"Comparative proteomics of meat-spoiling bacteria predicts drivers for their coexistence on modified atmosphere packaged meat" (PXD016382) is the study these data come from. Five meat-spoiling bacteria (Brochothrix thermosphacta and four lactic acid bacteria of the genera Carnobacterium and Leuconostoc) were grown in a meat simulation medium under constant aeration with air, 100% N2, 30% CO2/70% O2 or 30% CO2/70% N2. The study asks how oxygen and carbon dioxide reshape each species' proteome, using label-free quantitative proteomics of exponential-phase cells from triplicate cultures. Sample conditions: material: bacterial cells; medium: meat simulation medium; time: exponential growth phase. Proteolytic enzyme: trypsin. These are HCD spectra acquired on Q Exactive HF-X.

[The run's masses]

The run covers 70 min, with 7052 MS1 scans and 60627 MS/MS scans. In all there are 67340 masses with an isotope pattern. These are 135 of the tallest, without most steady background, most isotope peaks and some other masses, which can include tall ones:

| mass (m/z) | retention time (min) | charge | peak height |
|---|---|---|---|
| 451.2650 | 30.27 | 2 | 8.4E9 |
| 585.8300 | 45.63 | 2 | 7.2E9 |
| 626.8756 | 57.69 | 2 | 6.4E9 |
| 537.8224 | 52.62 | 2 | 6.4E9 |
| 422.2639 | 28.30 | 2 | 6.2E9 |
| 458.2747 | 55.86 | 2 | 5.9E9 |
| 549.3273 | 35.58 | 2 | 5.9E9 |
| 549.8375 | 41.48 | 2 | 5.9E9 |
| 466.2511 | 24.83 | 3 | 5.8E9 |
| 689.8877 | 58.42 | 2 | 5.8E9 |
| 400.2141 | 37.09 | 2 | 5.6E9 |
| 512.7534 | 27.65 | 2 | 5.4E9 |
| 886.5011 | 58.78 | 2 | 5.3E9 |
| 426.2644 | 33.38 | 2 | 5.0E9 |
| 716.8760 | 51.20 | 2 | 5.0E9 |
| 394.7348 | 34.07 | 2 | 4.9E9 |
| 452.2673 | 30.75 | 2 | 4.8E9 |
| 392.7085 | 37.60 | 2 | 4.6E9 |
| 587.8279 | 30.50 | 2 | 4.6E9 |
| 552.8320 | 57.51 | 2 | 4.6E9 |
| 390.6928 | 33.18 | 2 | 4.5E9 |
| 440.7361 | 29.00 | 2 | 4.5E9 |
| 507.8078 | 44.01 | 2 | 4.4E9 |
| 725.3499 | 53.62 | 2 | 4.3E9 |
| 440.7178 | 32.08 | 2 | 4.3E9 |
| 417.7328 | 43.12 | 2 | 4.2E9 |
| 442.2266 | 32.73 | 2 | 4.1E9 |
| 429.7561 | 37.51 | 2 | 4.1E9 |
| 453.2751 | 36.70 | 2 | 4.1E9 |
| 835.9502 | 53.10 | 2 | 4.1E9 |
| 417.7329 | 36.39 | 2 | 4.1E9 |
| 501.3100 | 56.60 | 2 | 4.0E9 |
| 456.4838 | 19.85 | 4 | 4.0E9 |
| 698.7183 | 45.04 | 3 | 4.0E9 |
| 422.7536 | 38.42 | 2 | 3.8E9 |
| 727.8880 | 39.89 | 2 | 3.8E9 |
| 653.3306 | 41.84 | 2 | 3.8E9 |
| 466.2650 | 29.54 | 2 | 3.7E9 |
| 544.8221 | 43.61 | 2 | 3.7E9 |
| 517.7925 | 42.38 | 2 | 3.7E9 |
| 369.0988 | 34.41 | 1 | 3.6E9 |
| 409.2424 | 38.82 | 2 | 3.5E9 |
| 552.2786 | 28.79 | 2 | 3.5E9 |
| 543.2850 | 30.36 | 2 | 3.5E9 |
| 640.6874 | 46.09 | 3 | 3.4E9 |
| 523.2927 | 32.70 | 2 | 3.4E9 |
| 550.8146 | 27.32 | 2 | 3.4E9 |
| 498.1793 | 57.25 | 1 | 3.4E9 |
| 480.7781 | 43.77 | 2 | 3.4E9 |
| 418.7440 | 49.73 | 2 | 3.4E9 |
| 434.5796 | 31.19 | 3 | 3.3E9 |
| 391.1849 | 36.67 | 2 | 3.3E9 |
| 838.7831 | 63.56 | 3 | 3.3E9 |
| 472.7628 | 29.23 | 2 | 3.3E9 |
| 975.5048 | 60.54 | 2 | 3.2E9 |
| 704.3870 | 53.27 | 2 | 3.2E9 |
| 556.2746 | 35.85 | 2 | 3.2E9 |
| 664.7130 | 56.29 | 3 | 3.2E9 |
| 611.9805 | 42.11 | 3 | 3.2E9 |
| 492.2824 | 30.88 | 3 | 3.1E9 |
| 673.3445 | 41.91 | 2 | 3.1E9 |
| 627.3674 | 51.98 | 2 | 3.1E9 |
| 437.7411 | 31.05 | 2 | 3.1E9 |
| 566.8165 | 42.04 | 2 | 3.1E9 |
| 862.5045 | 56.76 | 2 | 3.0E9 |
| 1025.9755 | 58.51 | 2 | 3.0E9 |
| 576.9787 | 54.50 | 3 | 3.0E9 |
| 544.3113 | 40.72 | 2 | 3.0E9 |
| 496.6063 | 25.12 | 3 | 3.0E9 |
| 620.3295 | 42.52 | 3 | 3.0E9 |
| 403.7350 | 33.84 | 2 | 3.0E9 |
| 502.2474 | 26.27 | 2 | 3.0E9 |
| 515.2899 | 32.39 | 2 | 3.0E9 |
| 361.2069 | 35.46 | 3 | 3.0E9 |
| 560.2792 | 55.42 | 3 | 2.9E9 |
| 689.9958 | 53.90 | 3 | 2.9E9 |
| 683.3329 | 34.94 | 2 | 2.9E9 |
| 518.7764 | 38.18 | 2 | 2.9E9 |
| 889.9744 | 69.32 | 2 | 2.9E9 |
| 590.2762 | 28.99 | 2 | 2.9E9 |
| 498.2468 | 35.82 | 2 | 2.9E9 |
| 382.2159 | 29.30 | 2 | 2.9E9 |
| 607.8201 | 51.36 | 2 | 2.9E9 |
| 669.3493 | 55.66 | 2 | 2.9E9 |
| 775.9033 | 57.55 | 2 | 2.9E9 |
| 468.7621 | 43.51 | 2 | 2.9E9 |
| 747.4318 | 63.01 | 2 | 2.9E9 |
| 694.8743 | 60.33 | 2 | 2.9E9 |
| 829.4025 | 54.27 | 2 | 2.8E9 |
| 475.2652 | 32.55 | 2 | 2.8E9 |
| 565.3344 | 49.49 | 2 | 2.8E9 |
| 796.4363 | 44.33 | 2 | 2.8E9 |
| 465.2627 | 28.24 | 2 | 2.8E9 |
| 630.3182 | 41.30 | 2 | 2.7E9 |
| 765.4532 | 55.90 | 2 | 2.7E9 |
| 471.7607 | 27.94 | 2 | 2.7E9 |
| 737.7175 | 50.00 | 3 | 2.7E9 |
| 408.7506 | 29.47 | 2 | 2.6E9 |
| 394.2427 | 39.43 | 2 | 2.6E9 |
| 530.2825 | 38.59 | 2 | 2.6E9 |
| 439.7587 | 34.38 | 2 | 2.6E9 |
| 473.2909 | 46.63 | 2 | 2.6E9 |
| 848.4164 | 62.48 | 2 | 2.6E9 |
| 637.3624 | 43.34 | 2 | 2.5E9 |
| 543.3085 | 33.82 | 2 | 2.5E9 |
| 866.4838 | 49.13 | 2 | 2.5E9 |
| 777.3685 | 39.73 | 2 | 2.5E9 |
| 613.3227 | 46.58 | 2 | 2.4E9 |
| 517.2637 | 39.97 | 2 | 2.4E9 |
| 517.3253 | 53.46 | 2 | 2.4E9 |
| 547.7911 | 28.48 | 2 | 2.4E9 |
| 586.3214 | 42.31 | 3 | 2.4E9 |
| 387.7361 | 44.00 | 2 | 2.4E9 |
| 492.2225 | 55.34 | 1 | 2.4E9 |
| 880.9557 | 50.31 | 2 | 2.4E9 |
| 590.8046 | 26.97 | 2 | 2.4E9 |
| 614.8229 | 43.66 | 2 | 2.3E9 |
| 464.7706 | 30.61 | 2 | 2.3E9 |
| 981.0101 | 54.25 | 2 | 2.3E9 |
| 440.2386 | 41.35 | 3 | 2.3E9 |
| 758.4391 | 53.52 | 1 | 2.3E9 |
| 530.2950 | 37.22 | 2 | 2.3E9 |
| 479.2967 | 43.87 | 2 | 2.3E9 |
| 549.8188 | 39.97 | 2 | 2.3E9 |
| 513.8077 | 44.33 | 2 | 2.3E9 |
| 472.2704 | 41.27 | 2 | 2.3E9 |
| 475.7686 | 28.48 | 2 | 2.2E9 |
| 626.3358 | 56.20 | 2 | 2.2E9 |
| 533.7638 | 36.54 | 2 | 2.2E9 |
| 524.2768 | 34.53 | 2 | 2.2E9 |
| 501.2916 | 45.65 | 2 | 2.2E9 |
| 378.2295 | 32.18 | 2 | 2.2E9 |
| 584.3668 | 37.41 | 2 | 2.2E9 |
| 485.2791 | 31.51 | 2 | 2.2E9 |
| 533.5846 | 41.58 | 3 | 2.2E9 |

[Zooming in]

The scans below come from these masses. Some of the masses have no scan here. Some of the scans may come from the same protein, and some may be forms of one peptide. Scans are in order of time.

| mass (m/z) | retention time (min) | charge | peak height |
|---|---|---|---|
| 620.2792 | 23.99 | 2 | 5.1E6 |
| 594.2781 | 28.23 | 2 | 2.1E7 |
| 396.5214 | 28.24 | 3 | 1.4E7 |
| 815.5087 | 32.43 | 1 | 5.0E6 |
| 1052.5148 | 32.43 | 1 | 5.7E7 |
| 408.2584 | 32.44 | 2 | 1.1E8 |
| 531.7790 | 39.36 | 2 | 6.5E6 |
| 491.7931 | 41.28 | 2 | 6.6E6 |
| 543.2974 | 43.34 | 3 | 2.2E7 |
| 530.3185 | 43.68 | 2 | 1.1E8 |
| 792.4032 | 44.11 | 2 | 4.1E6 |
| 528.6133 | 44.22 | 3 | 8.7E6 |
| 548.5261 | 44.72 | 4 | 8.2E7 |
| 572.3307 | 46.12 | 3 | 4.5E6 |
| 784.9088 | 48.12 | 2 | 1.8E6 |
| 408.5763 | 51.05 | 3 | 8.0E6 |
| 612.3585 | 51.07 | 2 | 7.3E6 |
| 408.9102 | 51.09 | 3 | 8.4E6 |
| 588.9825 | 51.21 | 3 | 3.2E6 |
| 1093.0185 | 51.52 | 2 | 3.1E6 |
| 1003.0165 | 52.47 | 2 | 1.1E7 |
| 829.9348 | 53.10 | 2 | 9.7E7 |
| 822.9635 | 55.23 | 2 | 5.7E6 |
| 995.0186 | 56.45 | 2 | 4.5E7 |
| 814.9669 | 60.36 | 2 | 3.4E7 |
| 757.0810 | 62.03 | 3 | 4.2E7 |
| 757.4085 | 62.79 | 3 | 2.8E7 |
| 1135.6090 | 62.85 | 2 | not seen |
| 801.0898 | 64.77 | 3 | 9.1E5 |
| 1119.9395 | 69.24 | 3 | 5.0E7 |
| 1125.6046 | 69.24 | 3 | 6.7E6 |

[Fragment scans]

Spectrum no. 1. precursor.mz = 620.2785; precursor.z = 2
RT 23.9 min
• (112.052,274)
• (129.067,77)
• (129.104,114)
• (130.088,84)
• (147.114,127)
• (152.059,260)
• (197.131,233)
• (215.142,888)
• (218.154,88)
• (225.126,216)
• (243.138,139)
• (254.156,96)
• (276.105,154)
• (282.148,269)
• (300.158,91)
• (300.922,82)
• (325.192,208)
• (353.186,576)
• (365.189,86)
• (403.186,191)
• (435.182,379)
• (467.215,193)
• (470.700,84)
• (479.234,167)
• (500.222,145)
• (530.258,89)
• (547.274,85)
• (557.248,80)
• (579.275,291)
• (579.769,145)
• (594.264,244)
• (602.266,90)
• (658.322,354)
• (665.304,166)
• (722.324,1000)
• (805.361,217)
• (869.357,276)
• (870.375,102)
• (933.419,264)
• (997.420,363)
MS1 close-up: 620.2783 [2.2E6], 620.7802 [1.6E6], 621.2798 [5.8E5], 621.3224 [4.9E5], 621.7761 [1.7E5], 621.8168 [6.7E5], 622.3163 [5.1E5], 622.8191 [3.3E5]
ID: EIGAM[+15.9949]GADNM[+15.9949]AK [confident, 99%]
Protein: Phosphopantetheine adenylyltransferase (coaD, A0AB35FZV9)
What each peak is: {"129.067": "int GA", "129.104": "y1-H2O", "130.088": "y1-NH3", "147.114": "y1", "215.142": "a2", "218.154": "y2", "225.126": "b2-H2O", "243.138": "b2", "276.105": "int GAM[+15.9949]", "282.148": "b3-H2O", "300.158": "b3", "353.186": "b4-H2O", "365.189": "y3", "403.186": "y8-CH4SO++", "435.182": "y8++", "470.700": "y9++", "479.234": "y4", "500.222": "b5-H2O", "557.248": "b6-H2O", "594.264": "y5", "658.322": "y7-CH4SO", "665.304": "y6", "722.324": "y7", "805.361": "y8-CH4SO", "869.357": "y8", "933.419": "y10-CH4SO", "997.420": "y10"}

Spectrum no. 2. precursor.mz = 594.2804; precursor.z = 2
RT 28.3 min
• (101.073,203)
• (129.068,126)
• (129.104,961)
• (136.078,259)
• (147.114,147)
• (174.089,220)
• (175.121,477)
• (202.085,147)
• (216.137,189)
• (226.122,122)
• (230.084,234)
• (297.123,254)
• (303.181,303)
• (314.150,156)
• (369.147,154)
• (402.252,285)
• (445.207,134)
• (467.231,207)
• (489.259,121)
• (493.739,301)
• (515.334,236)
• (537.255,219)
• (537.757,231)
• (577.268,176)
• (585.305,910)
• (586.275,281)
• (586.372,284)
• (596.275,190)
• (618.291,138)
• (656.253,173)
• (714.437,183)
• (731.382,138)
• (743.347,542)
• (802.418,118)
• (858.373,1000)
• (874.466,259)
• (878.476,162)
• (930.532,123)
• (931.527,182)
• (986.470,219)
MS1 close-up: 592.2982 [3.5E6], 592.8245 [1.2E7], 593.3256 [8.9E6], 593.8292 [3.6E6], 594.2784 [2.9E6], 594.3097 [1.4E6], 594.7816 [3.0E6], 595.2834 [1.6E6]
ID: NSKDFEYER [confident, 99%]
Protein: Phosphopantetheine adenylyltransferase (coaD, A0AB35FZV9)
What each peak is: {"136.078": "imm Y", "174.089": "a2", "175.121": "y1", "202.085": "b2", "445.207": "b4", "467.231": "y3", "493.739": "y7++", "537.255": "y8++", "537.757": "y8++ 13C", "596.275": "y4", "743.347": "y5", "858.373": "y6", "986.470": "y7"}

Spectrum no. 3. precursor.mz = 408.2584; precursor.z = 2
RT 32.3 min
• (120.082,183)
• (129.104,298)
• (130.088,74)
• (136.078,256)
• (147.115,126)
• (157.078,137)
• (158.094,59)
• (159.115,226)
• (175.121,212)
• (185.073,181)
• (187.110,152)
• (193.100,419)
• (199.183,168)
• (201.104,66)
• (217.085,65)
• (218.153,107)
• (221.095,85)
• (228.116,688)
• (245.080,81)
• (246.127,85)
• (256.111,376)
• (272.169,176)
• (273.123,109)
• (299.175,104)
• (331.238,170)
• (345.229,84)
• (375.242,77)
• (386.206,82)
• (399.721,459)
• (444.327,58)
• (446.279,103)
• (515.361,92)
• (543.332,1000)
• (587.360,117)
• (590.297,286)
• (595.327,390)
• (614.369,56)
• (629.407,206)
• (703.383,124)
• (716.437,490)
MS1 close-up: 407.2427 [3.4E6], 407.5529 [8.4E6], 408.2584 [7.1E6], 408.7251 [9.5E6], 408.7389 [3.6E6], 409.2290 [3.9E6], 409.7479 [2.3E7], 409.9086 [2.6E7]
ID: VSNAILAK [confident, 99%]
Protein: Ribokinase (rbsK, A0AB35G193)
What each peak is: {"129.104": "y1-H2O", "130.088": "y1-NH3", "147.115": "y1", "159.115": "a2", "187.110": "b2", "218.153": "y2", "331.238": "y3", "444.327": "y4", "515.361": "y5", "629.407": "y6", "716.437": "y7"}

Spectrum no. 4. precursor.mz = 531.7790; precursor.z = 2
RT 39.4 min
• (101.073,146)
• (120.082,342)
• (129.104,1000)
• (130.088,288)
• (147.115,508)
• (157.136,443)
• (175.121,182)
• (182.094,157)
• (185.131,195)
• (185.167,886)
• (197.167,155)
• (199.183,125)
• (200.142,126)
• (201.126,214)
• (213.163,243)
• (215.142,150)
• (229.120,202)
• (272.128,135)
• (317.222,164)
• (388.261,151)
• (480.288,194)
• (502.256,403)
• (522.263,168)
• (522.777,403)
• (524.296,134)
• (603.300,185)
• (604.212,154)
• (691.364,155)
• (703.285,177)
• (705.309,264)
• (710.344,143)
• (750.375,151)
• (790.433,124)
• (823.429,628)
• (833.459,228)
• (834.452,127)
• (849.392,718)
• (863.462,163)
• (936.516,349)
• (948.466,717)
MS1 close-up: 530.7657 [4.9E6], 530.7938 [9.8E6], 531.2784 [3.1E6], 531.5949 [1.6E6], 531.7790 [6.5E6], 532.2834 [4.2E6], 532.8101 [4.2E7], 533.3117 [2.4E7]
ID: QALFTPEEK [fairly confident, 90%]
Protein: Phosphopantetheine adenylyltransferase (coaD, A0AB35FZV9)
What each peak is: {"101.073": "a1", "120.082": "imm F", "129.104": "y1-H2O", "130.088": "y1-NH3", "147.115": "y1", "182.094": "b2-H2O", "502.256": "y4", "522.777": "p-H2O++", "603.300": "y5", "750.375": "y6", "863.462": "y7"}

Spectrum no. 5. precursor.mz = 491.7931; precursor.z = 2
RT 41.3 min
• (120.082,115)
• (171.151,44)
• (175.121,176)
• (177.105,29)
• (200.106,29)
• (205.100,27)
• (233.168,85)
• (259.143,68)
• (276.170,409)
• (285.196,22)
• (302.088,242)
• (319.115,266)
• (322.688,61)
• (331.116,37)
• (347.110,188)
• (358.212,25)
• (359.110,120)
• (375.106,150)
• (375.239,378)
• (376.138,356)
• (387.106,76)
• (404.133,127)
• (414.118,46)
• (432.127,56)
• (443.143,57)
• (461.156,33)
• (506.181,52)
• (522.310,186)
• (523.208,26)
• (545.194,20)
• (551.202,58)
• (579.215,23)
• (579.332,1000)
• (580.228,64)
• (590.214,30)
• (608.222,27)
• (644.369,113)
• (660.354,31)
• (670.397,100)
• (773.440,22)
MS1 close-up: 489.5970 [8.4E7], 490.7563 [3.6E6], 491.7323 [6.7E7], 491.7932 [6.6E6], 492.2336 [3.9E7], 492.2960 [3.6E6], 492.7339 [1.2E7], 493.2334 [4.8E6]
ID: AGAIPSIPTR [fairly confident, 90%]
Protein: Ribokinase (rbsK, A0AB35G193)
What each peak is: {"175.121": "y1", "200.106": "b3", "259.143": "y2-NH3", "276.170": "y2", "670.397": "y6"}

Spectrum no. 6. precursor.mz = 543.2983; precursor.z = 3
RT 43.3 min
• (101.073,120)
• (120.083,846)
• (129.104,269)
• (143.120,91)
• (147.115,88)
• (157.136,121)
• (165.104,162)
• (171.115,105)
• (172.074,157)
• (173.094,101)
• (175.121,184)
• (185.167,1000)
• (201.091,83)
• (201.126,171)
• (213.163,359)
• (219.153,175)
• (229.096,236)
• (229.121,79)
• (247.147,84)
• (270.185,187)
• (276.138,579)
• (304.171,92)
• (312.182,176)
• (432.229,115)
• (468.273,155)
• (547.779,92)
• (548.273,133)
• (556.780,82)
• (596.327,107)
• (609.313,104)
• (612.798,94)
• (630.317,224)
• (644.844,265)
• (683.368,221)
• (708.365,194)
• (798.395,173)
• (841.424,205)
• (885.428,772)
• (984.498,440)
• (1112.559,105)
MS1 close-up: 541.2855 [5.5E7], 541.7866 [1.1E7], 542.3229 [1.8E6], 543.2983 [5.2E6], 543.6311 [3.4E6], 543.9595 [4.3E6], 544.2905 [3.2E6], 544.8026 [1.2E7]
ID: IVGVFQVSDSQGVHR [confident, 99%]
Protein: GntR family transcriptional regulator (KIJ07_01765, A0ABS7V216)
What each peak is: {"101.073": "imm Q", "120.083": "imm F", "175.121": "y1", "185.167": "a2", "213.163": "b2", "219.153": "int VF-CO", "247.147": "int VF", "270.185": "b3", "276.138": "int FQ", "304.171": "int GVF", "312.182": "y2", "432.229": "int GVFQ", "468.273": "y4", "547.779": "y10-H2O++", "548.273": "y10-NH3++", "556.780": "y10++", "630.317": "y11++", "683.368": "y6", "708.365": "y13++", "798.395": "y7", "885.428": "y8", "984.498": "y9", "1112.559": "y10"}

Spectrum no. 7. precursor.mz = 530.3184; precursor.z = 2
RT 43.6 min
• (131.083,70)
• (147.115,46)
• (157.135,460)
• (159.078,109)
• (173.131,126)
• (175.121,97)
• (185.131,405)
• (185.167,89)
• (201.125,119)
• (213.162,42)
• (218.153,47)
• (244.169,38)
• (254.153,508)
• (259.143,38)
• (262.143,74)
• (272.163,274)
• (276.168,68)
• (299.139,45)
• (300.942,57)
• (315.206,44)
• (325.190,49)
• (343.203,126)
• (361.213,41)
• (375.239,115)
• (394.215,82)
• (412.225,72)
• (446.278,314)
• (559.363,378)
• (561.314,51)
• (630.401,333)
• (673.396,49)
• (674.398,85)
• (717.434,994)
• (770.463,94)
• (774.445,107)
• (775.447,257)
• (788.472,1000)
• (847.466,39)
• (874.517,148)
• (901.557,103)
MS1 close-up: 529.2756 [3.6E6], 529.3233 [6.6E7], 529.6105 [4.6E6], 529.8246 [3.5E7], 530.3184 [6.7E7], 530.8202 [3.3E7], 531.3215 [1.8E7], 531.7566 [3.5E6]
ID: ASIASAIAVTR [confident, 99%]
Protein: Ribokinase (rbsK, A0AB35G193)
What each peak is: {"131.083": "a2", "157.135": "int IA-CO", "159.078": "b2", "173.131": "int SI-CO", "175.121": "y1", "185.131": "int IA", "201.125": "int SI", "244.169": "a3", "254.153": "b3-H2O", "259.143": "y2-NH3", "272.163": "b3", "276.168": "y2", "315.206": "a4", "325.190": "b4-H2O", "343.203": "b4", "375.239": "y3", "412.225": "b5-H2O", "446.278": "y4", "559.363": "y5", "630.401": "y6", "717.434": "y7", "770.463": "y8-H2O", "788.472": "y8", "901.557": "y9"}

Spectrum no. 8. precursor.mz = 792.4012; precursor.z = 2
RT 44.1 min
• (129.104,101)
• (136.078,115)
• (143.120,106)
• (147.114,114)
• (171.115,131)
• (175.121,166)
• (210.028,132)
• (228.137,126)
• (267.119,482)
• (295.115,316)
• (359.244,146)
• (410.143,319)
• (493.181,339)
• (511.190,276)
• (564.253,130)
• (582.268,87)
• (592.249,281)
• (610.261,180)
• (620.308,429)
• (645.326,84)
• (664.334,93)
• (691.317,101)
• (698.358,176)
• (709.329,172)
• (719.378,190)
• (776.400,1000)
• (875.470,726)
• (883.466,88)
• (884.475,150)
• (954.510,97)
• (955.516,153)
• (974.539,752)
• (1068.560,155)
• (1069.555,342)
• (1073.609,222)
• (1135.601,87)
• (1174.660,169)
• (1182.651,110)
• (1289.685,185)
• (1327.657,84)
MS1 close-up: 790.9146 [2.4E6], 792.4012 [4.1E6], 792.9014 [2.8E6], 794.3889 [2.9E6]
ID: M[+15.9949]FDTVVVGVGNNTSK [confident, 99%]
Protein: Phosphopantetheine adenylyltransferase (coaD, A0AB35FZV9)
What each peak is: {"129.104": "y1-H2O", "147.114": "y1", "267.119": "a2", "295.115": "b2", "410.143": "b3", "493.181": "b4-H2O", "511.190": "b4", "582.268": "a5", "592.249": "b5-H2O", "610.261": "b5", "620.308": "y6", "691.317": "b6-H2O", "709.329": "b6", "719.378": "y7", "776.400": "y8", "875.470": "y9", "974.539": "y10", "1073.609": "y11", "1174.660": "y12", "1289.685": "y13"}

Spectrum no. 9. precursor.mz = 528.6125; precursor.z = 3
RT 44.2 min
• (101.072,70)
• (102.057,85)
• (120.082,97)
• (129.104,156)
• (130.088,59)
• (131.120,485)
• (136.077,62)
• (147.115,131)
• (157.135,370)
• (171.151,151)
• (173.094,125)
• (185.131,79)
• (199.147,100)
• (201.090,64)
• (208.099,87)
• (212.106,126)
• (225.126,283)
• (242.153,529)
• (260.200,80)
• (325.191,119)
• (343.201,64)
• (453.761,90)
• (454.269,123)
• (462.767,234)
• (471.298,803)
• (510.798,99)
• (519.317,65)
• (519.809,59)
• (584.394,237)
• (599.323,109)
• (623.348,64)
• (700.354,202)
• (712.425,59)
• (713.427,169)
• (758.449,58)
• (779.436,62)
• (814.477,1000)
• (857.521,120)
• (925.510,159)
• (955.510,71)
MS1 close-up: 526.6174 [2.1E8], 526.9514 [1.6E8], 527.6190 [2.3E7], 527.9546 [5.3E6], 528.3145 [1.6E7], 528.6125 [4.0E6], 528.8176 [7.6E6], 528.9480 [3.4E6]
ID: AISDLENEKFVYR [fairly confident, 90%]
Protein: GntR family transcriptional regulator (KIJ07_01765, A0ABS7V216)
What each peak is: {"102.057": "imm E", "120.082": "imm F", "136.077": "imm Y", "157.135": "a2", "185.131": "b2", "599.323": "y9++", "700.354": "y11++", "712.425": "y5", "955.510": "y7"}

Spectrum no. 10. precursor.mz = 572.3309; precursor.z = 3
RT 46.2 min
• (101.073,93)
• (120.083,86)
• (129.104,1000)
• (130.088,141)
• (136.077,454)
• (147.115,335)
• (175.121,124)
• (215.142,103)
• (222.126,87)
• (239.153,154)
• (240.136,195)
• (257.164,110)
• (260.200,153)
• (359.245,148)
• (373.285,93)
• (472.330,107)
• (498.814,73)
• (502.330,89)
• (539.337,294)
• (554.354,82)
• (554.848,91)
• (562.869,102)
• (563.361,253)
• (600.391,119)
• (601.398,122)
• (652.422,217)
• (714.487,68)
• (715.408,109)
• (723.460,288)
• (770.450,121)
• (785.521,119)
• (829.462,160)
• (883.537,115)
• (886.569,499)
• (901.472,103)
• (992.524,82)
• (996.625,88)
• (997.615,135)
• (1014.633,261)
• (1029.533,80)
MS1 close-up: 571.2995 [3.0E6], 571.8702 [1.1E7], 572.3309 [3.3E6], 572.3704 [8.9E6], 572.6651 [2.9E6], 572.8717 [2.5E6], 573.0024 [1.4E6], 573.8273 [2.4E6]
ID: RPTAIIAYNDQLAIR [confident, 99%]
Protein: GntR family transcriptional regulator (KIJ07_01765, A0ABS7V216)
What each peak is: {"101.073": "imm Q", "136.077": "imm Y", "175.121": "y1", "359.245": "y3", "472.330": "y4", "539.337": "b5", "600.391": "y5", "652.422": "b6", "723.460": "b7", "829.462": "y7", "992.524": "y8"}

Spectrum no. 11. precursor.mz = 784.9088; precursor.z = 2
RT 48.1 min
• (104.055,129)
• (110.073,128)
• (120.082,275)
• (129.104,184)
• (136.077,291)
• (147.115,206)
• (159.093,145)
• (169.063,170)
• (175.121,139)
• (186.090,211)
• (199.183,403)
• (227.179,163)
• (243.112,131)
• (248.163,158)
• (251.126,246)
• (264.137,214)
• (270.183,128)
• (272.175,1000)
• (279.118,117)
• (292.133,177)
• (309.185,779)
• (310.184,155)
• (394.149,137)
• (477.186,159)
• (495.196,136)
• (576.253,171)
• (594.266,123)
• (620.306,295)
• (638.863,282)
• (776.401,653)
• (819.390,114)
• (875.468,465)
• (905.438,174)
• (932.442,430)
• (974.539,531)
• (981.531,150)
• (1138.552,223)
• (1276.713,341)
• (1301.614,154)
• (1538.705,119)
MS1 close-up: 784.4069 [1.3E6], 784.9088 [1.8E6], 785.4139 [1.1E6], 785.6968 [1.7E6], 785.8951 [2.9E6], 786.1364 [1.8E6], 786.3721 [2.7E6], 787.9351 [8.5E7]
ID: MFDTVVVGVGNNTSK isolated at M+1 [confident, 99%]
Protein: Phosphopantetheine adenylyltransferase (coaD, A0AB35FZV9)
What each peak is: {"104.055": "imm M", "120.082": "imm F", "129.104": "y1-H2O", "147.115": "y1", "251.126": "a2", "279.118": "b2", "394.149": "b3", "477.186": "b4-H2O", "495.196": "b4", "576.253": "b5-H2O", "594.266": "b5", "620.306": "y6", "776.401": "y8", "875.468": "y9", "974.539": "y10"}

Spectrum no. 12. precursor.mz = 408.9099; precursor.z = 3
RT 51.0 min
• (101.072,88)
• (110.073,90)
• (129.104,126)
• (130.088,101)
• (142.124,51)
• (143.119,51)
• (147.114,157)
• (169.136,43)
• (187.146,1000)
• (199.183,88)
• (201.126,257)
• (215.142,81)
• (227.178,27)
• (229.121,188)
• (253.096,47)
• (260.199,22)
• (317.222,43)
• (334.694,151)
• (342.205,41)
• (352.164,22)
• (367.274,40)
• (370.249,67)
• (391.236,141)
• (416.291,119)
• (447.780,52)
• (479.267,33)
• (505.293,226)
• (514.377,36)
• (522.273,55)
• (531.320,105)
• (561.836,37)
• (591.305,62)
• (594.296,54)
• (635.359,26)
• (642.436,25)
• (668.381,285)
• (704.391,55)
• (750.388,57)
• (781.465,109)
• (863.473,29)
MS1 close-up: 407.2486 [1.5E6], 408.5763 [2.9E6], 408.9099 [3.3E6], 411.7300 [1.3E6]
ID: TIDLIHDVGLK isolated at M+1 [confident, 99%]
Protein: GntR family transcriptional regulator (KIJ07_01765, A0ABS7V216)
What each peak is: {"110.073": "imm H", "129.104": "y1-H2O", "130.088": "y1-NH3", "147.114": "y1", "187.146": "a2", "199.183": "int LI-CO", "201.126": "int ID-CO", "215.142": "b2", "227.178": "int LI", "229.121": "int ID", "253.096": "int HD", "260.199": "y2", "317.222": "y3", "334.694": "y6++", "342.205": "int IDL", "352.164": "int HDV", "391.236": "y7++", "416.291": "y4", "447.780": "y8++", "479.267": "int DLIH", "505.293": "y9++", "531.320": "y5", "561.836": "y10++", "668.381": "y6", "781.465": "y7"}

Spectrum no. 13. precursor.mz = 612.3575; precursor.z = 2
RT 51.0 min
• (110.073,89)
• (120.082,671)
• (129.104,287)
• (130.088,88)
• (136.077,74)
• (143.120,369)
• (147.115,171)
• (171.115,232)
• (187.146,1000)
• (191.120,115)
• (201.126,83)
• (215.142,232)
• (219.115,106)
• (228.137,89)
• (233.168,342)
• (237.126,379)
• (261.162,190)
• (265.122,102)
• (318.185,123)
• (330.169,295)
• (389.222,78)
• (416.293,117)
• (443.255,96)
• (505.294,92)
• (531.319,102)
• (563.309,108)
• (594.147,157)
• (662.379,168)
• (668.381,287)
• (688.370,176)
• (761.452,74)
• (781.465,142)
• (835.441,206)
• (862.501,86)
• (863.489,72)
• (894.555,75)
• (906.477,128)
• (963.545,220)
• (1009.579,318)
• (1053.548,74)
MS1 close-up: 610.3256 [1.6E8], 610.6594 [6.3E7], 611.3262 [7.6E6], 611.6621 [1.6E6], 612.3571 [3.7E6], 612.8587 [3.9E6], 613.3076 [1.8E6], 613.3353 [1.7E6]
ID: TIDLIHDVGLK [fairly confident, 90%]
Protein: GntR family transcriptional regulator (KIJ07_01765, A0ABS7V216)
What each peak is: {"110.073": "imm H", "129.104": "y1-H2O", "130.088": "y1-NH3", "147.115": "y1", "187.146": "a2", "215.142": "b2", "330.169": "b3", "416.293": "y4", "443.255": "b4", "505.294": "y9++", "531.319": "y5", "668.381": "y6", "781.465": "y7", "894.555": "y8", "1009.579": "y9"}

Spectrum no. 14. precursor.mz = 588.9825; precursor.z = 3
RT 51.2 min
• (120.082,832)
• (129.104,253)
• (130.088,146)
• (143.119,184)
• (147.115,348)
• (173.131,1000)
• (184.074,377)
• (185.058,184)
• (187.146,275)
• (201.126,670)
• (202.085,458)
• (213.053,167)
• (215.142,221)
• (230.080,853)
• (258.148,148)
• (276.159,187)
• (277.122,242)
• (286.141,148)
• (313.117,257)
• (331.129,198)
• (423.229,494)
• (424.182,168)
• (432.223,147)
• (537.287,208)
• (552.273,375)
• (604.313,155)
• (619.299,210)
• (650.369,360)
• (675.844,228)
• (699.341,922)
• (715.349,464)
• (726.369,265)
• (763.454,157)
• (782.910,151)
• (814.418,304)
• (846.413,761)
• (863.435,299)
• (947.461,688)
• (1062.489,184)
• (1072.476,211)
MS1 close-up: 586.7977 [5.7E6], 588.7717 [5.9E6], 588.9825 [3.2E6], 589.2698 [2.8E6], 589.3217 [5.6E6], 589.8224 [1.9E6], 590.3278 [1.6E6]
ID: SIITLGDAGSFVADRDK [fairly confident, 90%]
Protein: Ribokinase (rbsK, A0AB35G193)
What each peak is: {"120.082": "imm F", "129.104": "y1-H2O", "130.088": "y1-NH3", "147.115": "y1", "173.131": "a2", "201.126": "b2", "286.141": "int LGD", "604.313": "y5", "619.299": "y12++", "675.844": "y13++", "726.369": "y14++", "782.910": "y15++"}
Likely interfering peptide: NDTFFEFEK (2+, m/z 588.77): b2 230.080, y2 276.159, b3 331.129, y3 423.229, y4 552.273, y5 699.341, y6 846.413, y7 947.461, y8 1062.489

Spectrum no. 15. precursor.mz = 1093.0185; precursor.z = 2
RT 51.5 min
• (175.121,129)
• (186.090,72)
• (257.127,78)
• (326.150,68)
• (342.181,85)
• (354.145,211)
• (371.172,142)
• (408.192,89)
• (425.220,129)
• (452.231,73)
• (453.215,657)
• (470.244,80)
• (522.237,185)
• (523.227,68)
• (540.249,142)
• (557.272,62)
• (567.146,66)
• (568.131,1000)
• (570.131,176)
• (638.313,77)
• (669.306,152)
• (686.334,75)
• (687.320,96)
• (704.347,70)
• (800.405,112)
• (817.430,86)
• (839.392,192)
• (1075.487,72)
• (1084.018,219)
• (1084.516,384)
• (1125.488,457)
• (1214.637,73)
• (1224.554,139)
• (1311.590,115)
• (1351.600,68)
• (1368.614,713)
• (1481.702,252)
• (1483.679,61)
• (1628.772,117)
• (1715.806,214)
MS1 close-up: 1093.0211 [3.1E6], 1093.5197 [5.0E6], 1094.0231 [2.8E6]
ID: QGANVSFIGSVGNDSNGQFMR [confident, 99%]
Protein: Ribokinase (rbsK, A0AB35G193)
What each peak is: {"175.121": "y1", "186.090": "b2", "257.127": "b3", "342.181": "int GANV", "354.145": "b4-NH3", "371.172": "b4", "452.231": "b5-H2O", "453.215": "b5-NH3", "470.244": "b5", "540.249": "b6-NH3", "557.272": "b6", "638.313": "y5", "686.334": "b7-H2O", "687.320": "b7-NH3", "704.347": "b7", "800.405": "b8-NH3", "817.430": "b8", "839.392": "y7", "1084.018": "p-H2O++", "1084.516": "p-NH3++", "1125.488": "y10", "1224.554": "y11", "1311.590": "y12", "1351.600": "y13-NH3", "1368.614": "y13", "1481.702": "y14", "1628.772": "y15", "1715.806": "y16"}

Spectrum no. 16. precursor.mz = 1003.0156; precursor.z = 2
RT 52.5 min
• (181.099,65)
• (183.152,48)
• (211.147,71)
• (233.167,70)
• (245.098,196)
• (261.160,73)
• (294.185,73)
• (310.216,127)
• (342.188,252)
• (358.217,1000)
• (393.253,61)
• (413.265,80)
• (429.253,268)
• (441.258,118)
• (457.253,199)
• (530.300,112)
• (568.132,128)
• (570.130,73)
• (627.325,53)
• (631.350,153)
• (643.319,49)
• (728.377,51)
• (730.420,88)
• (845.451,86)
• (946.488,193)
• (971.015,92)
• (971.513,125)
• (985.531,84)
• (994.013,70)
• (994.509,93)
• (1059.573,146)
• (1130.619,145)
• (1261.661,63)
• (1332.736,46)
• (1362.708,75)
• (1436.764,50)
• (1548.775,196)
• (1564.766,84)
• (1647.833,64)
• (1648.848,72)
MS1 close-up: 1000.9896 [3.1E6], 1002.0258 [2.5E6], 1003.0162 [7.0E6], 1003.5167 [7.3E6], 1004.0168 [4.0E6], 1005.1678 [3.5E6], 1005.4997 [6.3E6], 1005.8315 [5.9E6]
ID: M[+15.9949]PLVGETMALTDVTTAPGGK [confident, 99%]
Protein: Ribokinase (rbsK, A0AB35G193)
What each peak is: {"181.099": "b2-CH4SO", "183.152": "int PL-CO", "211.147": "int PL", "245.098": "b2", "261.160": "y3", "294.185": "b3-CH4SO", "310.216": "int PLV", "358.217": "y4", "393.253": "b4-CH4SO", "429.253": "y5", "457.253": "b4", "530.300": "y6", "631.350": "y7", "643.319": "b6", "730.420": "y8", "845.451": "y9", "946.488": "y10", "971.015": "p-CH4SO++", "971.513": "p-CH4SO++ 13C", "994.013": "p-H2O++", "994.509": "p-NH3++", "1059.573": "y11", "1130.619": "y12", "1261.661": "y13", "1362.708": "y14", "1548.775": "y16", "1647.833": "y17", "1648.848": "y17 13C"}

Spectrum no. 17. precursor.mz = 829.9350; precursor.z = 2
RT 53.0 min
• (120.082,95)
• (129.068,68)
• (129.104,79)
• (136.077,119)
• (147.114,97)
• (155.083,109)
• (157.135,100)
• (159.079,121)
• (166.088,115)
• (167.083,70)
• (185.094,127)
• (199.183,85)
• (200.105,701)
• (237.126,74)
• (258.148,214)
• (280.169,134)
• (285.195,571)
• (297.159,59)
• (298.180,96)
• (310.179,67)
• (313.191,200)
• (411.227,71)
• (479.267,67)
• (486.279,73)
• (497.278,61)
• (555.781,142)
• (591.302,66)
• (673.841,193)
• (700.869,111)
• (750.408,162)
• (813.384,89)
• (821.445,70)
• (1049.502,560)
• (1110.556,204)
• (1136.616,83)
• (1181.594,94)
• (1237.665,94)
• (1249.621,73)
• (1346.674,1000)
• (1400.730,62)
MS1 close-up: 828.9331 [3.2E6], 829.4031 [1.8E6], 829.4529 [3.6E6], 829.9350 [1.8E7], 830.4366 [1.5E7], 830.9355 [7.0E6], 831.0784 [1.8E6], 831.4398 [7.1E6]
ID: AGAIPSIPTRDEVDAF [confident, 99%]
Protein: Ribokinase (rbsK, A0AB35G193)
What each peak is: {"120.082": "imm F", "129.068": "b2", "166.088": "y1", "167.083": "int PS-H2O", "185.094": "int PS", "200.105": "b3", "237.126": "y2", "280.169": "int IPS-H2O", "285.195": "a4", "298.180": "int IPS", "313.191": "b4", "479.267": "b6-H2O", "497.278": "b6", "673.841": "y12++", "1049.502": "y9", "1249.621": "y11", "1346.674": "y12"}

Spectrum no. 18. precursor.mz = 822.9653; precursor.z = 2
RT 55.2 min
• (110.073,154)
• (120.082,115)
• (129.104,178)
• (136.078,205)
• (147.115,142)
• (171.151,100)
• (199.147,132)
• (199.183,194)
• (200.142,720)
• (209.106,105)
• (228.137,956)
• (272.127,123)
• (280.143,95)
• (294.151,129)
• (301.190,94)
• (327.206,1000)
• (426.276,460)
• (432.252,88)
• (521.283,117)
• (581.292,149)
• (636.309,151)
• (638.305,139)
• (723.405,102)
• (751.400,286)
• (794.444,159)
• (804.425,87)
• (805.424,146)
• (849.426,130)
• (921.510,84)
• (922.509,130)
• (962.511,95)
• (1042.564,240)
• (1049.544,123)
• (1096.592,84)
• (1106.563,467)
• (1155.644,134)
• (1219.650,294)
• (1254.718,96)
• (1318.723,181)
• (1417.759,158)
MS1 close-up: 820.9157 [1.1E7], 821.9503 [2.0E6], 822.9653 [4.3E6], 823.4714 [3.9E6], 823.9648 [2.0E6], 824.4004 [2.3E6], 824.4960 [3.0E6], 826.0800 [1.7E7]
ID: NIVVLGSLNVDNIM[+15.9949]K [confident, 99%]
Protein: Ribokinase (rbsK, A0AB35G193)
What each peak is: {"129.104": "y1-H2O", "147.115": "y1", "171.151": "int VV-CO", "199.147": "int VV", "200.142": "a2", "228.137": "b2", "294.151": "y2", "327.206": "b3", "426.276": "b4", "521.283": "y4", "636.309": "y5", "849.426": "y7", "962.511": "y8", "1042.564": "y10-CH4SO", "1049.544": "y9", "1106.563": "y10", "1155.644": "y11-CH4SO", "1219.650": "y11", "1254.718": "y12-CH4SO", "1318.723": "y12"}

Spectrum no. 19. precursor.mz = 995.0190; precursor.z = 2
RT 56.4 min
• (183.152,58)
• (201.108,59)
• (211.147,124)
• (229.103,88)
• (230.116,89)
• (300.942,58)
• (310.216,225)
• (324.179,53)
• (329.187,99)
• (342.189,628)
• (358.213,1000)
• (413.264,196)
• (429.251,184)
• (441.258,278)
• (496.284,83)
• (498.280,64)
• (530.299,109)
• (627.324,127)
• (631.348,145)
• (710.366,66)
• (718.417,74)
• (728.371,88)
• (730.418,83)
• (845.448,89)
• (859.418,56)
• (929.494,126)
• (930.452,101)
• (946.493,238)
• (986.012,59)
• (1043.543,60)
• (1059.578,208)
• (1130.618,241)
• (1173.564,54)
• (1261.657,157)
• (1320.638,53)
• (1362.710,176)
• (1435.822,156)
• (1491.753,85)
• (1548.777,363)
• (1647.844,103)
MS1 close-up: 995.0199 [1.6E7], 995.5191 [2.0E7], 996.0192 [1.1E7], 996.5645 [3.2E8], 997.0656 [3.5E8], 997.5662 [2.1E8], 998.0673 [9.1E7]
Against scan 16, the neutral mass is about 15.99 Da lighter. Recurring here: scan 16's y9, y10, y11, y12, y13, y14, y16 and y17. Moved by the same mass: scan 16's b2 to 229.103, b4 to 441.258, b6 to 627.324.
ID: MPLVGETMALTDVTTAPGGK [confident, 99%]
Protein: Ribokinase (rbsK, A0AB35G193)
What each peak is: {"183.152": "int PL-CO", "201.108": "a2", "211.147": "int PL", "229.103": "b2", "310.216": "int PLV", "324.179": "b3-H2O", "342.189": "b3", "358.213": "y4", "413.264": "a4", "429.251": "y5", "441.258": "b4", "496.284": "int PLVGE", "498.280": "b5", "530.299": "y6", "627.324": "b6", "631.348": "y7", "710.366": "b7-H2O", "728.371": "b7", "730.418": "y8", "845.448": "y9", "859.418": "b8", "929.494": "y19++", "930.452": "b9", "946.493": "y10", "986.012": "p-H2O++", "1043.543": "b10", "1059.578": "y11", "1130.618": "y12", "1261.657": "y13", "1362.710": "y14", "1491.753": "y15", "1548.777": "y16", "1647.844": "y17"}

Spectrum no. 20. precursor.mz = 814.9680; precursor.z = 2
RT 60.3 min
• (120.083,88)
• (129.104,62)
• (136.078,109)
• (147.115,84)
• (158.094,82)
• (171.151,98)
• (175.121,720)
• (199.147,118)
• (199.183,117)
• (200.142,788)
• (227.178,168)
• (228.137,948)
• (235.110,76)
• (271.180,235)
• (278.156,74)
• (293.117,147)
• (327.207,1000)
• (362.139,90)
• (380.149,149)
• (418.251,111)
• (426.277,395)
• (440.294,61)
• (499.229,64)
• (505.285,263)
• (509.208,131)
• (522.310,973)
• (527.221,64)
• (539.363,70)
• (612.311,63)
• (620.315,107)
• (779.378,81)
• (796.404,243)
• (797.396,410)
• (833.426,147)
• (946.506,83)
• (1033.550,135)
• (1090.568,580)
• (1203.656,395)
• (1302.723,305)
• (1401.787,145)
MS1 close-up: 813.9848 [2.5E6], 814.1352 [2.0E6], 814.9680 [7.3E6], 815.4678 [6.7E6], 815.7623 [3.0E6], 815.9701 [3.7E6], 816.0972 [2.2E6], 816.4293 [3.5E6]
Against scan 18, the neutral mass is about 15.99 Da lighter. The peaks in common include scan 18's b2, b3, b4 and y1. Moved by the same mass: scan 18's y2 to 278.156, y4 to 505.285, y5 to 620.315, y7 to 833.426, y8 to 946.506.
ID: NIVVLGSLNVDNIMK [confident, 99%]
Protein: Ribokinase (rbsK, A0AB35G193)
What each peak is: {"129.104": "y1-H2O", "147.115": "y1", "171.151": "int VV-CO", "199.147": "int VV", "200.142": "a2", "228.137": "b2", "278.156": "y2", "327.207": "b3", "426.277": "b4", "505.285": "y4", "539.363": "b5", "620.315": "y5", "833.426": "y7", "946.506": "y8", "1033.550": "y9", "1090.568": "y10", "1203.656": "y11", "1302.723": "y12", "1401.787": "y13"}

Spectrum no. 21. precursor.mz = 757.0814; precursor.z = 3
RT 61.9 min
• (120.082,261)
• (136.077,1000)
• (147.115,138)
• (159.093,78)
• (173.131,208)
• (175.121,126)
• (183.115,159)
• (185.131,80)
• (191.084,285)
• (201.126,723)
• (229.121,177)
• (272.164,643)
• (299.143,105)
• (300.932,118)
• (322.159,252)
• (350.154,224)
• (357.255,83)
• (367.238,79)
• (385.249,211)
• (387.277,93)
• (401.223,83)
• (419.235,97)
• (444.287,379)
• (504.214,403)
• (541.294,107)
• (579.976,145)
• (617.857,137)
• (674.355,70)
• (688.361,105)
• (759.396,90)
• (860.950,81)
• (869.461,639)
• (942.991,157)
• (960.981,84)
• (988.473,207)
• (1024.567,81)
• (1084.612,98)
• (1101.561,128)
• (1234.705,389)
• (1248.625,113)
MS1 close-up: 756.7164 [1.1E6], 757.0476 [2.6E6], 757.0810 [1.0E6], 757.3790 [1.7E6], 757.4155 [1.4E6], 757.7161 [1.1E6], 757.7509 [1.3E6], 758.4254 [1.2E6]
ID: SIALFPGSFDPLTNGHLDVIR [fairly confident, 90%]
Protein: Phosphopantetheine adenylyltransferase (coaD, A0AB35FZV9)
What each peak is: {"120.082": "imm F", "173.131": "a2", "175.121": "y1", "183.115": "b2-H2O", "185.131": "int IA", "201.126": "b2", "229.121": "int LD", "272.164": "b3", "357.255": "a4", "367.238": "b4-H2O", "385.249": "b4", "387.277": "y3", "504.214": "int PGSFD", "617.857": "y11++", "860.950": "y16-NH3++", "869.461": "y16++", "942.991": "y17++", "1024.567": "y9", "1234.705": "y11"}
Likely interfering peptide: YWASLGDDLFINDAFGTAHR (3+, m/z 757.03): b2 350.154, y5 541.294, y6 688.361, y7 759.396, y9 988.473, y10 1101.561, y11 1248.625

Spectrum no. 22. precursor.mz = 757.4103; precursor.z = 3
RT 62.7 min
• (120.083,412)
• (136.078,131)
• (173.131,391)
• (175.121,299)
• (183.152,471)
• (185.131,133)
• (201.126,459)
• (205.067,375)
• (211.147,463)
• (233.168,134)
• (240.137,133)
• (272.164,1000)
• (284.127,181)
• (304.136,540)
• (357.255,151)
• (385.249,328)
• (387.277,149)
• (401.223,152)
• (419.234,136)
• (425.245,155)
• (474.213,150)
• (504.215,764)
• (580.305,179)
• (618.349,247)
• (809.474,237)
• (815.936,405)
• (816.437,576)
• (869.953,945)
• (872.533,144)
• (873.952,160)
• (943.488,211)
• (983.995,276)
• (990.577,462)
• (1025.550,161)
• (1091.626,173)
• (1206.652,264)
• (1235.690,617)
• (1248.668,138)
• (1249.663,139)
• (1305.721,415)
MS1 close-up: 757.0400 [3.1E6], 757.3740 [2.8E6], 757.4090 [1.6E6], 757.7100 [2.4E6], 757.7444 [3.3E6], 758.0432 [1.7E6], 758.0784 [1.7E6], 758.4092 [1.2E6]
Against scan 21, the neutral mass is about 0.99 Da heavier. The peaks in common include that scan's b2, b3, b4, y1 and y3. Moved by the same mass, divided by the ion's charge: that scan's y9 to 1025.550, y11 to 1235.690, y11++ to 618.349, y16++ to 869.953, y17++ to 943.488.
ID: SIALFPGSFDPLTN[+0.9840]GHLDVIR [fairly confident, 85%]
Protein: Phosphopantetheine adenylyltransferase (coaD, A0AB35FZV9)
What each peak is: {"120.083": "imm F", "173.131": "a2", "175.121": "y1", "183.152": "int PL-CO", "185.131": "int IA", "201.126": "b2", "211.147": "int PL", "272.164": "b3", "357.255": "a4", "385.249": "b4", "387.277": "y3", "504.215": "int PGSFD", "618.349": "y11++", "809.474": "y7", "869.953": "y16++", "943.488": "y17++", "1025.550": "y9", "1235.690": "y11"}

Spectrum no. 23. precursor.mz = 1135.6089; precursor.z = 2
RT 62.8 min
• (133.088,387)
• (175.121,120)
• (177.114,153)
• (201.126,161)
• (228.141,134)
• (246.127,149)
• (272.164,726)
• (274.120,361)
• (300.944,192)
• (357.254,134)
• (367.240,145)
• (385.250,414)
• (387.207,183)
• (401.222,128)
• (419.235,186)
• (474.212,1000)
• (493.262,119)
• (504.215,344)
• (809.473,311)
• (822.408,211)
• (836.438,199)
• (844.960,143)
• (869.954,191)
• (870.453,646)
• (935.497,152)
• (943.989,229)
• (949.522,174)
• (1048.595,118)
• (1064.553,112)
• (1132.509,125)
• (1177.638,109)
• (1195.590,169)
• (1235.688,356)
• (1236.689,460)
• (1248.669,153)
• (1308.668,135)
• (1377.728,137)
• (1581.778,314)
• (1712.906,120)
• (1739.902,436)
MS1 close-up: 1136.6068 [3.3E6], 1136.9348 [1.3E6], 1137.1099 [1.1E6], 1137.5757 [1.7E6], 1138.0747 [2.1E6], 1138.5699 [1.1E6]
The same neutral mass as scan 22, in a different charge state and at about the same time. The peaks in common include that scan's b2, b3, b4, y1, y7, y11 and y16++.
ID: SIALFPGSFDPLTN[+0.9840]GHLDVIR [fairly confident, 85%]
Protein: Phosphopantetheine adenylyltransferase (coaD, A0AB35FZV9)
What each peak is: {"175.121": "y1", "201.126": "b2", "272.164": "b3", "357.254": "a4", "367.240": "b4-H2O", "385.250": "b4", "504.215": "int PGSFD", "809.473": "y7", "869.954": "y16++", "1235.688": "y11", "1236.689": "y11 13C"}

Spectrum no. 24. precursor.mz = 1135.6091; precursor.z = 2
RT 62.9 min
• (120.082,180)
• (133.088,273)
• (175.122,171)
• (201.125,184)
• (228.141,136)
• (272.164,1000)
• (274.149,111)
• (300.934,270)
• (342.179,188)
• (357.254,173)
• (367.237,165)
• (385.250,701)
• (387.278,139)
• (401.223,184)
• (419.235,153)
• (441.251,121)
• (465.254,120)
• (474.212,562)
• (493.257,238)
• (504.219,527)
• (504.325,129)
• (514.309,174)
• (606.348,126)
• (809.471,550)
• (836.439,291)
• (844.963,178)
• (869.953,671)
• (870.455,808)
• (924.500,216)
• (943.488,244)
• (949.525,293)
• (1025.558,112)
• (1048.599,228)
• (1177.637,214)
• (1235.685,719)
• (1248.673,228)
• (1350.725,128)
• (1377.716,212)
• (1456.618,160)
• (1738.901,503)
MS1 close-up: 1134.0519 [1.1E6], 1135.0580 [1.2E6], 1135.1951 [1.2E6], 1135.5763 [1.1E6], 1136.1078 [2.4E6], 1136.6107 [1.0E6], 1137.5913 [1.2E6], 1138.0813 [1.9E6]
Same precursor as scan 23 and at about the same time. The peaks in common include that scan's b2, b3, b4, y1, y7, y11 and y16++.
ID: SIALFPGSFDPLTN[+0.9840]GHLDVIR [confident, 99%]
Protein: Phosphopantetheine adenylyltransferase (coaD, A0AB35FZV9)
What each peak is: {"120.082": "imm F", "175.122": "y1", "201.125": "b2", "272.164": "b3", "357.254": "a4", "367.237": "b4-H2O", "385.250": "b4", "387.278": "y3", "465.254": "int HLDV", "504.219": "int PGSFD", "514.309": "b5-H2O", "809.471": "y7", "869.953": "y16++", "870.455": "y16++ 13C", "924.500": "y8", "943.488": "y17++", "1025.558": "y9", "1235.685": "y11", "1350.725": "y12", "1738.901": "y16"}

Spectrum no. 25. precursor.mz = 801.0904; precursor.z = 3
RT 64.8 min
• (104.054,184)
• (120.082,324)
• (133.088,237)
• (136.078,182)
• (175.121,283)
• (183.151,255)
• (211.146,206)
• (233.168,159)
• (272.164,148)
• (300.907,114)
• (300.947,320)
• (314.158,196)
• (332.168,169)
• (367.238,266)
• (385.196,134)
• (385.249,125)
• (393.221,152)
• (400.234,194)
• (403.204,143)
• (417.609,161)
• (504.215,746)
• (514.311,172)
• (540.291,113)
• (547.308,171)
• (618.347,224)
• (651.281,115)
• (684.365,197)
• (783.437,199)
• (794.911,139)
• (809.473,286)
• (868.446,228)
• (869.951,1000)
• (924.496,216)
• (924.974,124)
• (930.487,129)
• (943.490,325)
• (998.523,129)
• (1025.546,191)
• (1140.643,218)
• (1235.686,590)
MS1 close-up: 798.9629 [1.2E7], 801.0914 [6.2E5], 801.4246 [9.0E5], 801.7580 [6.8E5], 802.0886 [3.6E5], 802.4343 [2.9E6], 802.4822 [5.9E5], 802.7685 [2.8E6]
Relative to scan 22, this peptide measures about 131.04 Da heavier. Shared peaks include scan 22's y1, y7, y9, y11, y11++, y16++ and y17++. Shifted by that mass: scan 22's b2 to 332.168 (b3 here), b3 to 403.204 (b4 here).
ID: MSIALFPGSFDPLTN[+0.9840]GHLDVIR [fairly confident, 90%]
Protein: Phosphopantetheine adenylyltransferase (coaD, A0AB35FZV9)
What each peak is: {"104.054": "imm M", "120.082": "imm F", "175.121": "y1", "183.151": "int PL-CO", "211.146": "int PL", "272.164": "int SIA", "314.158": "b3-H2O", "332.168": "b3", "385.196": "b4-H2O", "385.249": "int SIAL", "403.204": "b4", "504.215": "int PGSFD", "618.347": "y11++", "809.473": "y7", "869.951": "y16++", "924.496": "y8", "943.490": "y17++", "1025.546": "y9", "1235.686": "y11"}

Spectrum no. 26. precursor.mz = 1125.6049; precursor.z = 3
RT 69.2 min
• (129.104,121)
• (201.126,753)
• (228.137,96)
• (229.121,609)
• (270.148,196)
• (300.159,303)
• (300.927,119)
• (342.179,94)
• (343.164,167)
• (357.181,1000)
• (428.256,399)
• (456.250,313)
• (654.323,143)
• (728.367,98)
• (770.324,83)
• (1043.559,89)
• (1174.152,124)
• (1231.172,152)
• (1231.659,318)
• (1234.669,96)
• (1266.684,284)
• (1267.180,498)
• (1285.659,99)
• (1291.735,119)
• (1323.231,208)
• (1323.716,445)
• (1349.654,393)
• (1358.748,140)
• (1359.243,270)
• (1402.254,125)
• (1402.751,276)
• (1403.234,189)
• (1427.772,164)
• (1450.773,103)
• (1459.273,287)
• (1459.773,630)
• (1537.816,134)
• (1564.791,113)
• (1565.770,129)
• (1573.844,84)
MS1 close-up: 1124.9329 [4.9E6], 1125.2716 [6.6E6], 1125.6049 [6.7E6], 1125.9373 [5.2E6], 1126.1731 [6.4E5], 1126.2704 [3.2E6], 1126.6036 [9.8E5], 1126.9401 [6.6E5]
ID: DIAGVNSALADVETILLLSKPEN[+0.9840]QNISSSM[+15.9949]VK isolated at M+1 [doubtful, 30%]; or DIAGVNSALADVETILLLSKPENQN[+0.9840]ISSSM[+15.9949]VK isolated at M+1 [doubtful, 25%]; or DIAGVNSALADVETILLLSKPENQNISSSM[+15.9949]VK isolated at M+2 [doubtful, 20%]; or DIAGVNSALADVETILLLSKPENQ[+0.9840]NISSSM[+15.9949]VK isolated at M+1 [doubtful, 10%]
Protein: Phosphopantetheine adenylyltransferase (coaD, A0AB35FZV9)
What each peak is, assuming the first: {"129.104": "y1-H2O", "201.126": "a2", "228.137": "int NI", "229.121": "b2", "300.159": "b3", "342.179": "int AGVN", "357.181": "b4", "428.256": "a5", "456.250": "b5", "654.323": "y6", "728.367": "b8", "1174.152": "y21++", "1231.659": "y22++", "1267.180": "y23++", "1323.716": "y24++", "1359.243": "y25++", "1402.751": "y26++", "1427.772": "y27-CH4SO++", "1450.773": "y27-H2O++", "1459.773": "y27++", "1537.816": "y29++", "1564.791": "b30++", "1565.770": "y14"}

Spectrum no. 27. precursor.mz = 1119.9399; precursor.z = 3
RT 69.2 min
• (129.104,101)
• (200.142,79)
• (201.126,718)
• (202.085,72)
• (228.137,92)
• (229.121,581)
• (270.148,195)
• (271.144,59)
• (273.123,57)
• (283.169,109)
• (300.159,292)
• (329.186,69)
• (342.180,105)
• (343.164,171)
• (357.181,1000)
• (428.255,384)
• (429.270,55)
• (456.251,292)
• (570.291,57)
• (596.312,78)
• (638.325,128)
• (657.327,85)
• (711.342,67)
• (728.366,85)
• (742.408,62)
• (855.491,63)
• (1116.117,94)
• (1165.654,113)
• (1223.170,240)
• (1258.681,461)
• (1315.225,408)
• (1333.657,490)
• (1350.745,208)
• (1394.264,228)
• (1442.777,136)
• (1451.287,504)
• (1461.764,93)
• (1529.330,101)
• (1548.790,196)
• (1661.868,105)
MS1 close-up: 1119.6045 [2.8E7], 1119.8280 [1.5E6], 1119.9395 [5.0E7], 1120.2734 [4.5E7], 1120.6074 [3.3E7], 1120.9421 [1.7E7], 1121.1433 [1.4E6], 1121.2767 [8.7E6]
ID: DIAGVNSALADVETILLLSKPENQNISSSMVK isolated at M+1 [confident, 99%]
Protein: Phosphopantetheine adenylyltransferase (coaD, A0AB35FZV9)
What each peak is: {"129.104": "y1-H2O", "200.142": "int NI-CO", "201.126": "a2", "202.085": "int NS", "228.137": "int NI", "229.121": "b2", "271.144": "int GVN", "273.123": "int NSA", "300.159": "b3", "329.186": "a4", "342.180": "int AGVN", "357.181": "b4", "428.255": "a5", "456.251": "b5", "570.291": "b6", "638.325": "y6", "657.327": "b7", "711.342": "b8-NH3", "728.366": "b8", "1116.117": "y20++", "1165.654": "y21++", "1223.170": "y22++", "1258.681": "y23++", "1315.225": "y24++", "1333.657": "y12", "1350.745": "y25++", "1394.264": "y26++", "1442.777": "y27-NH3++", "1451.287": "y27++", "1461.764": "y13", "1529.330": "y29++", "1548.790": "y14", "1661.868": "y15"}

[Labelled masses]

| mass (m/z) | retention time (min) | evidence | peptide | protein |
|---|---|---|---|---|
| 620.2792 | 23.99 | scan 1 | EIGAM[+15.9949]GADNM[+15.9949]AK | coaD |
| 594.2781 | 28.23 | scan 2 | NSKDFEYER | coaD |
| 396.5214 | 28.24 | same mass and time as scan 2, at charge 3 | NSKDFEYER | coaD |
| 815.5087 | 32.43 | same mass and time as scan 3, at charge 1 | VSNAILAK | rbsK |
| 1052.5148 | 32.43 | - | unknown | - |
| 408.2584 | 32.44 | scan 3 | VSNAILAK | rbsK |
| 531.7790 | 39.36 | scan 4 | QALFTPEEK | coaD |
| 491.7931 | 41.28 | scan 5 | AGAIPSIPTR | rbsK |
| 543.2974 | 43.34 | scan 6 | IVGVFQVSDSQGVHR | GntR family transcriptional regulator (A0ABS7V216) |
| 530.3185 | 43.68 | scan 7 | ASIASAIAVTR | rbsK |
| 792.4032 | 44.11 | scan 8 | M[+15.9949]FDTVVVGVGNNTSK | coaD |
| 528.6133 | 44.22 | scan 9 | AISDLENEKFVYR | GntR family transcriptional regulator (A0ABS7V216) |
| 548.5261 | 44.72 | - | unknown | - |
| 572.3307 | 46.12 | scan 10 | RPTAIIAYNDQLAIR | GntR family transcriptional regulator (A0ABS7V216) |
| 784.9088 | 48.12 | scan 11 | MFDTVVVGVGNNTSK isolated at M+1 | coaD |
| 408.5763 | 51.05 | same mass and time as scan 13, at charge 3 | TIDLIHDVGLK | GntR family transcriptional regulator (A0ABS7V216) |
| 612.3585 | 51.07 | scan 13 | TIDLIHDVGLK | GntR family transcriptional regulator (A0ABS7V216) |
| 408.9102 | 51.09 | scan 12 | TIDLIHDVGLK isolated at M+1 | GntR family transcriptional regulator (A0ABS7V216) |
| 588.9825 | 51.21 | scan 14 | SIITLGDAGSFVADRDK | rbsK |
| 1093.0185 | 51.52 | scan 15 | QGANVSFIGSVGNDSNGQFMR | rbsK |
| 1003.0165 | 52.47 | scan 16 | M[+15.9949]PLVGETMALTDVTTAPGGK | rbsK |
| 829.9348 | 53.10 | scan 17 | AGAIPSIPTRDEVDAF | rbsK |
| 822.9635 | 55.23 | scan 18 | NIVVLGSLNVDNIM[+15.9949]K | rbsK |
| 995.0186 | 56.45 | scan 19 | MPLVGETMALTDVTTAPGGK | rbsK |
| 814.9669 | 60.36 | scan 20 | NIVVLGSLNVDNIMK | rbsK |
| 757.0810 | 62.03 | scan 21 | SIALFPGSFDPLTNGHLDVIR | coaD |
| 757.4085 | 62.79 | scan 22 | SIALFPGSFDPLTN[+0.9840]GHLDVIR | coaD |
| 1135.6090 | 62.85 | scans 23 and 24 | SIALFPGSFDPLTN[+0.9840]GHLDVIR | coaD |
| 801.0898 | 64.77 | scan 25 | MSIALFPGSFDPLTN[+0.9840]GHLDVIR | coaD |
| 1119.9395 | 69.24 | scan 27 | DIAGVNSALADVETILLLSKPENQNISSSMVK isolated at M+1 | coaD |
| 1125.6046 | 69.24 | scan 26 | DIAGVNSALADVETILLLSKPEN[+0.9840]QNISSSM[+15.9949]VK isolated at M+1 (uncertain) | coaD |

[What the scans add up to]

- Scans 1, 2, 4, 8, 11, 21, 22, 23, 24, 25, 26 and 27: 7 peptides of Phosphopantetheine adenylyltransferase (coaD, A0AB35FZV9). These scans cover residues 1-22, 27-50 and 91-143 of its 158 residues.
- Scans 3, 5, 7, 14, 15, 16, 17, 18, 19 and 20: 8 peptides of Ribokinase (rbsK, A0AB35G193). These scans cover residues 4-18, 22-41, 52-72, 206-213, 218-234 and 277-303 of its 303 residues.
- Scans 6, 9, 10, 12 and 13: 4 peptides of GntR family transcriptional regulator (KIJ07_01765, A0ABS7V216). These scans cover residues 47-59, 205-219 and 265-290 of its 359 residues.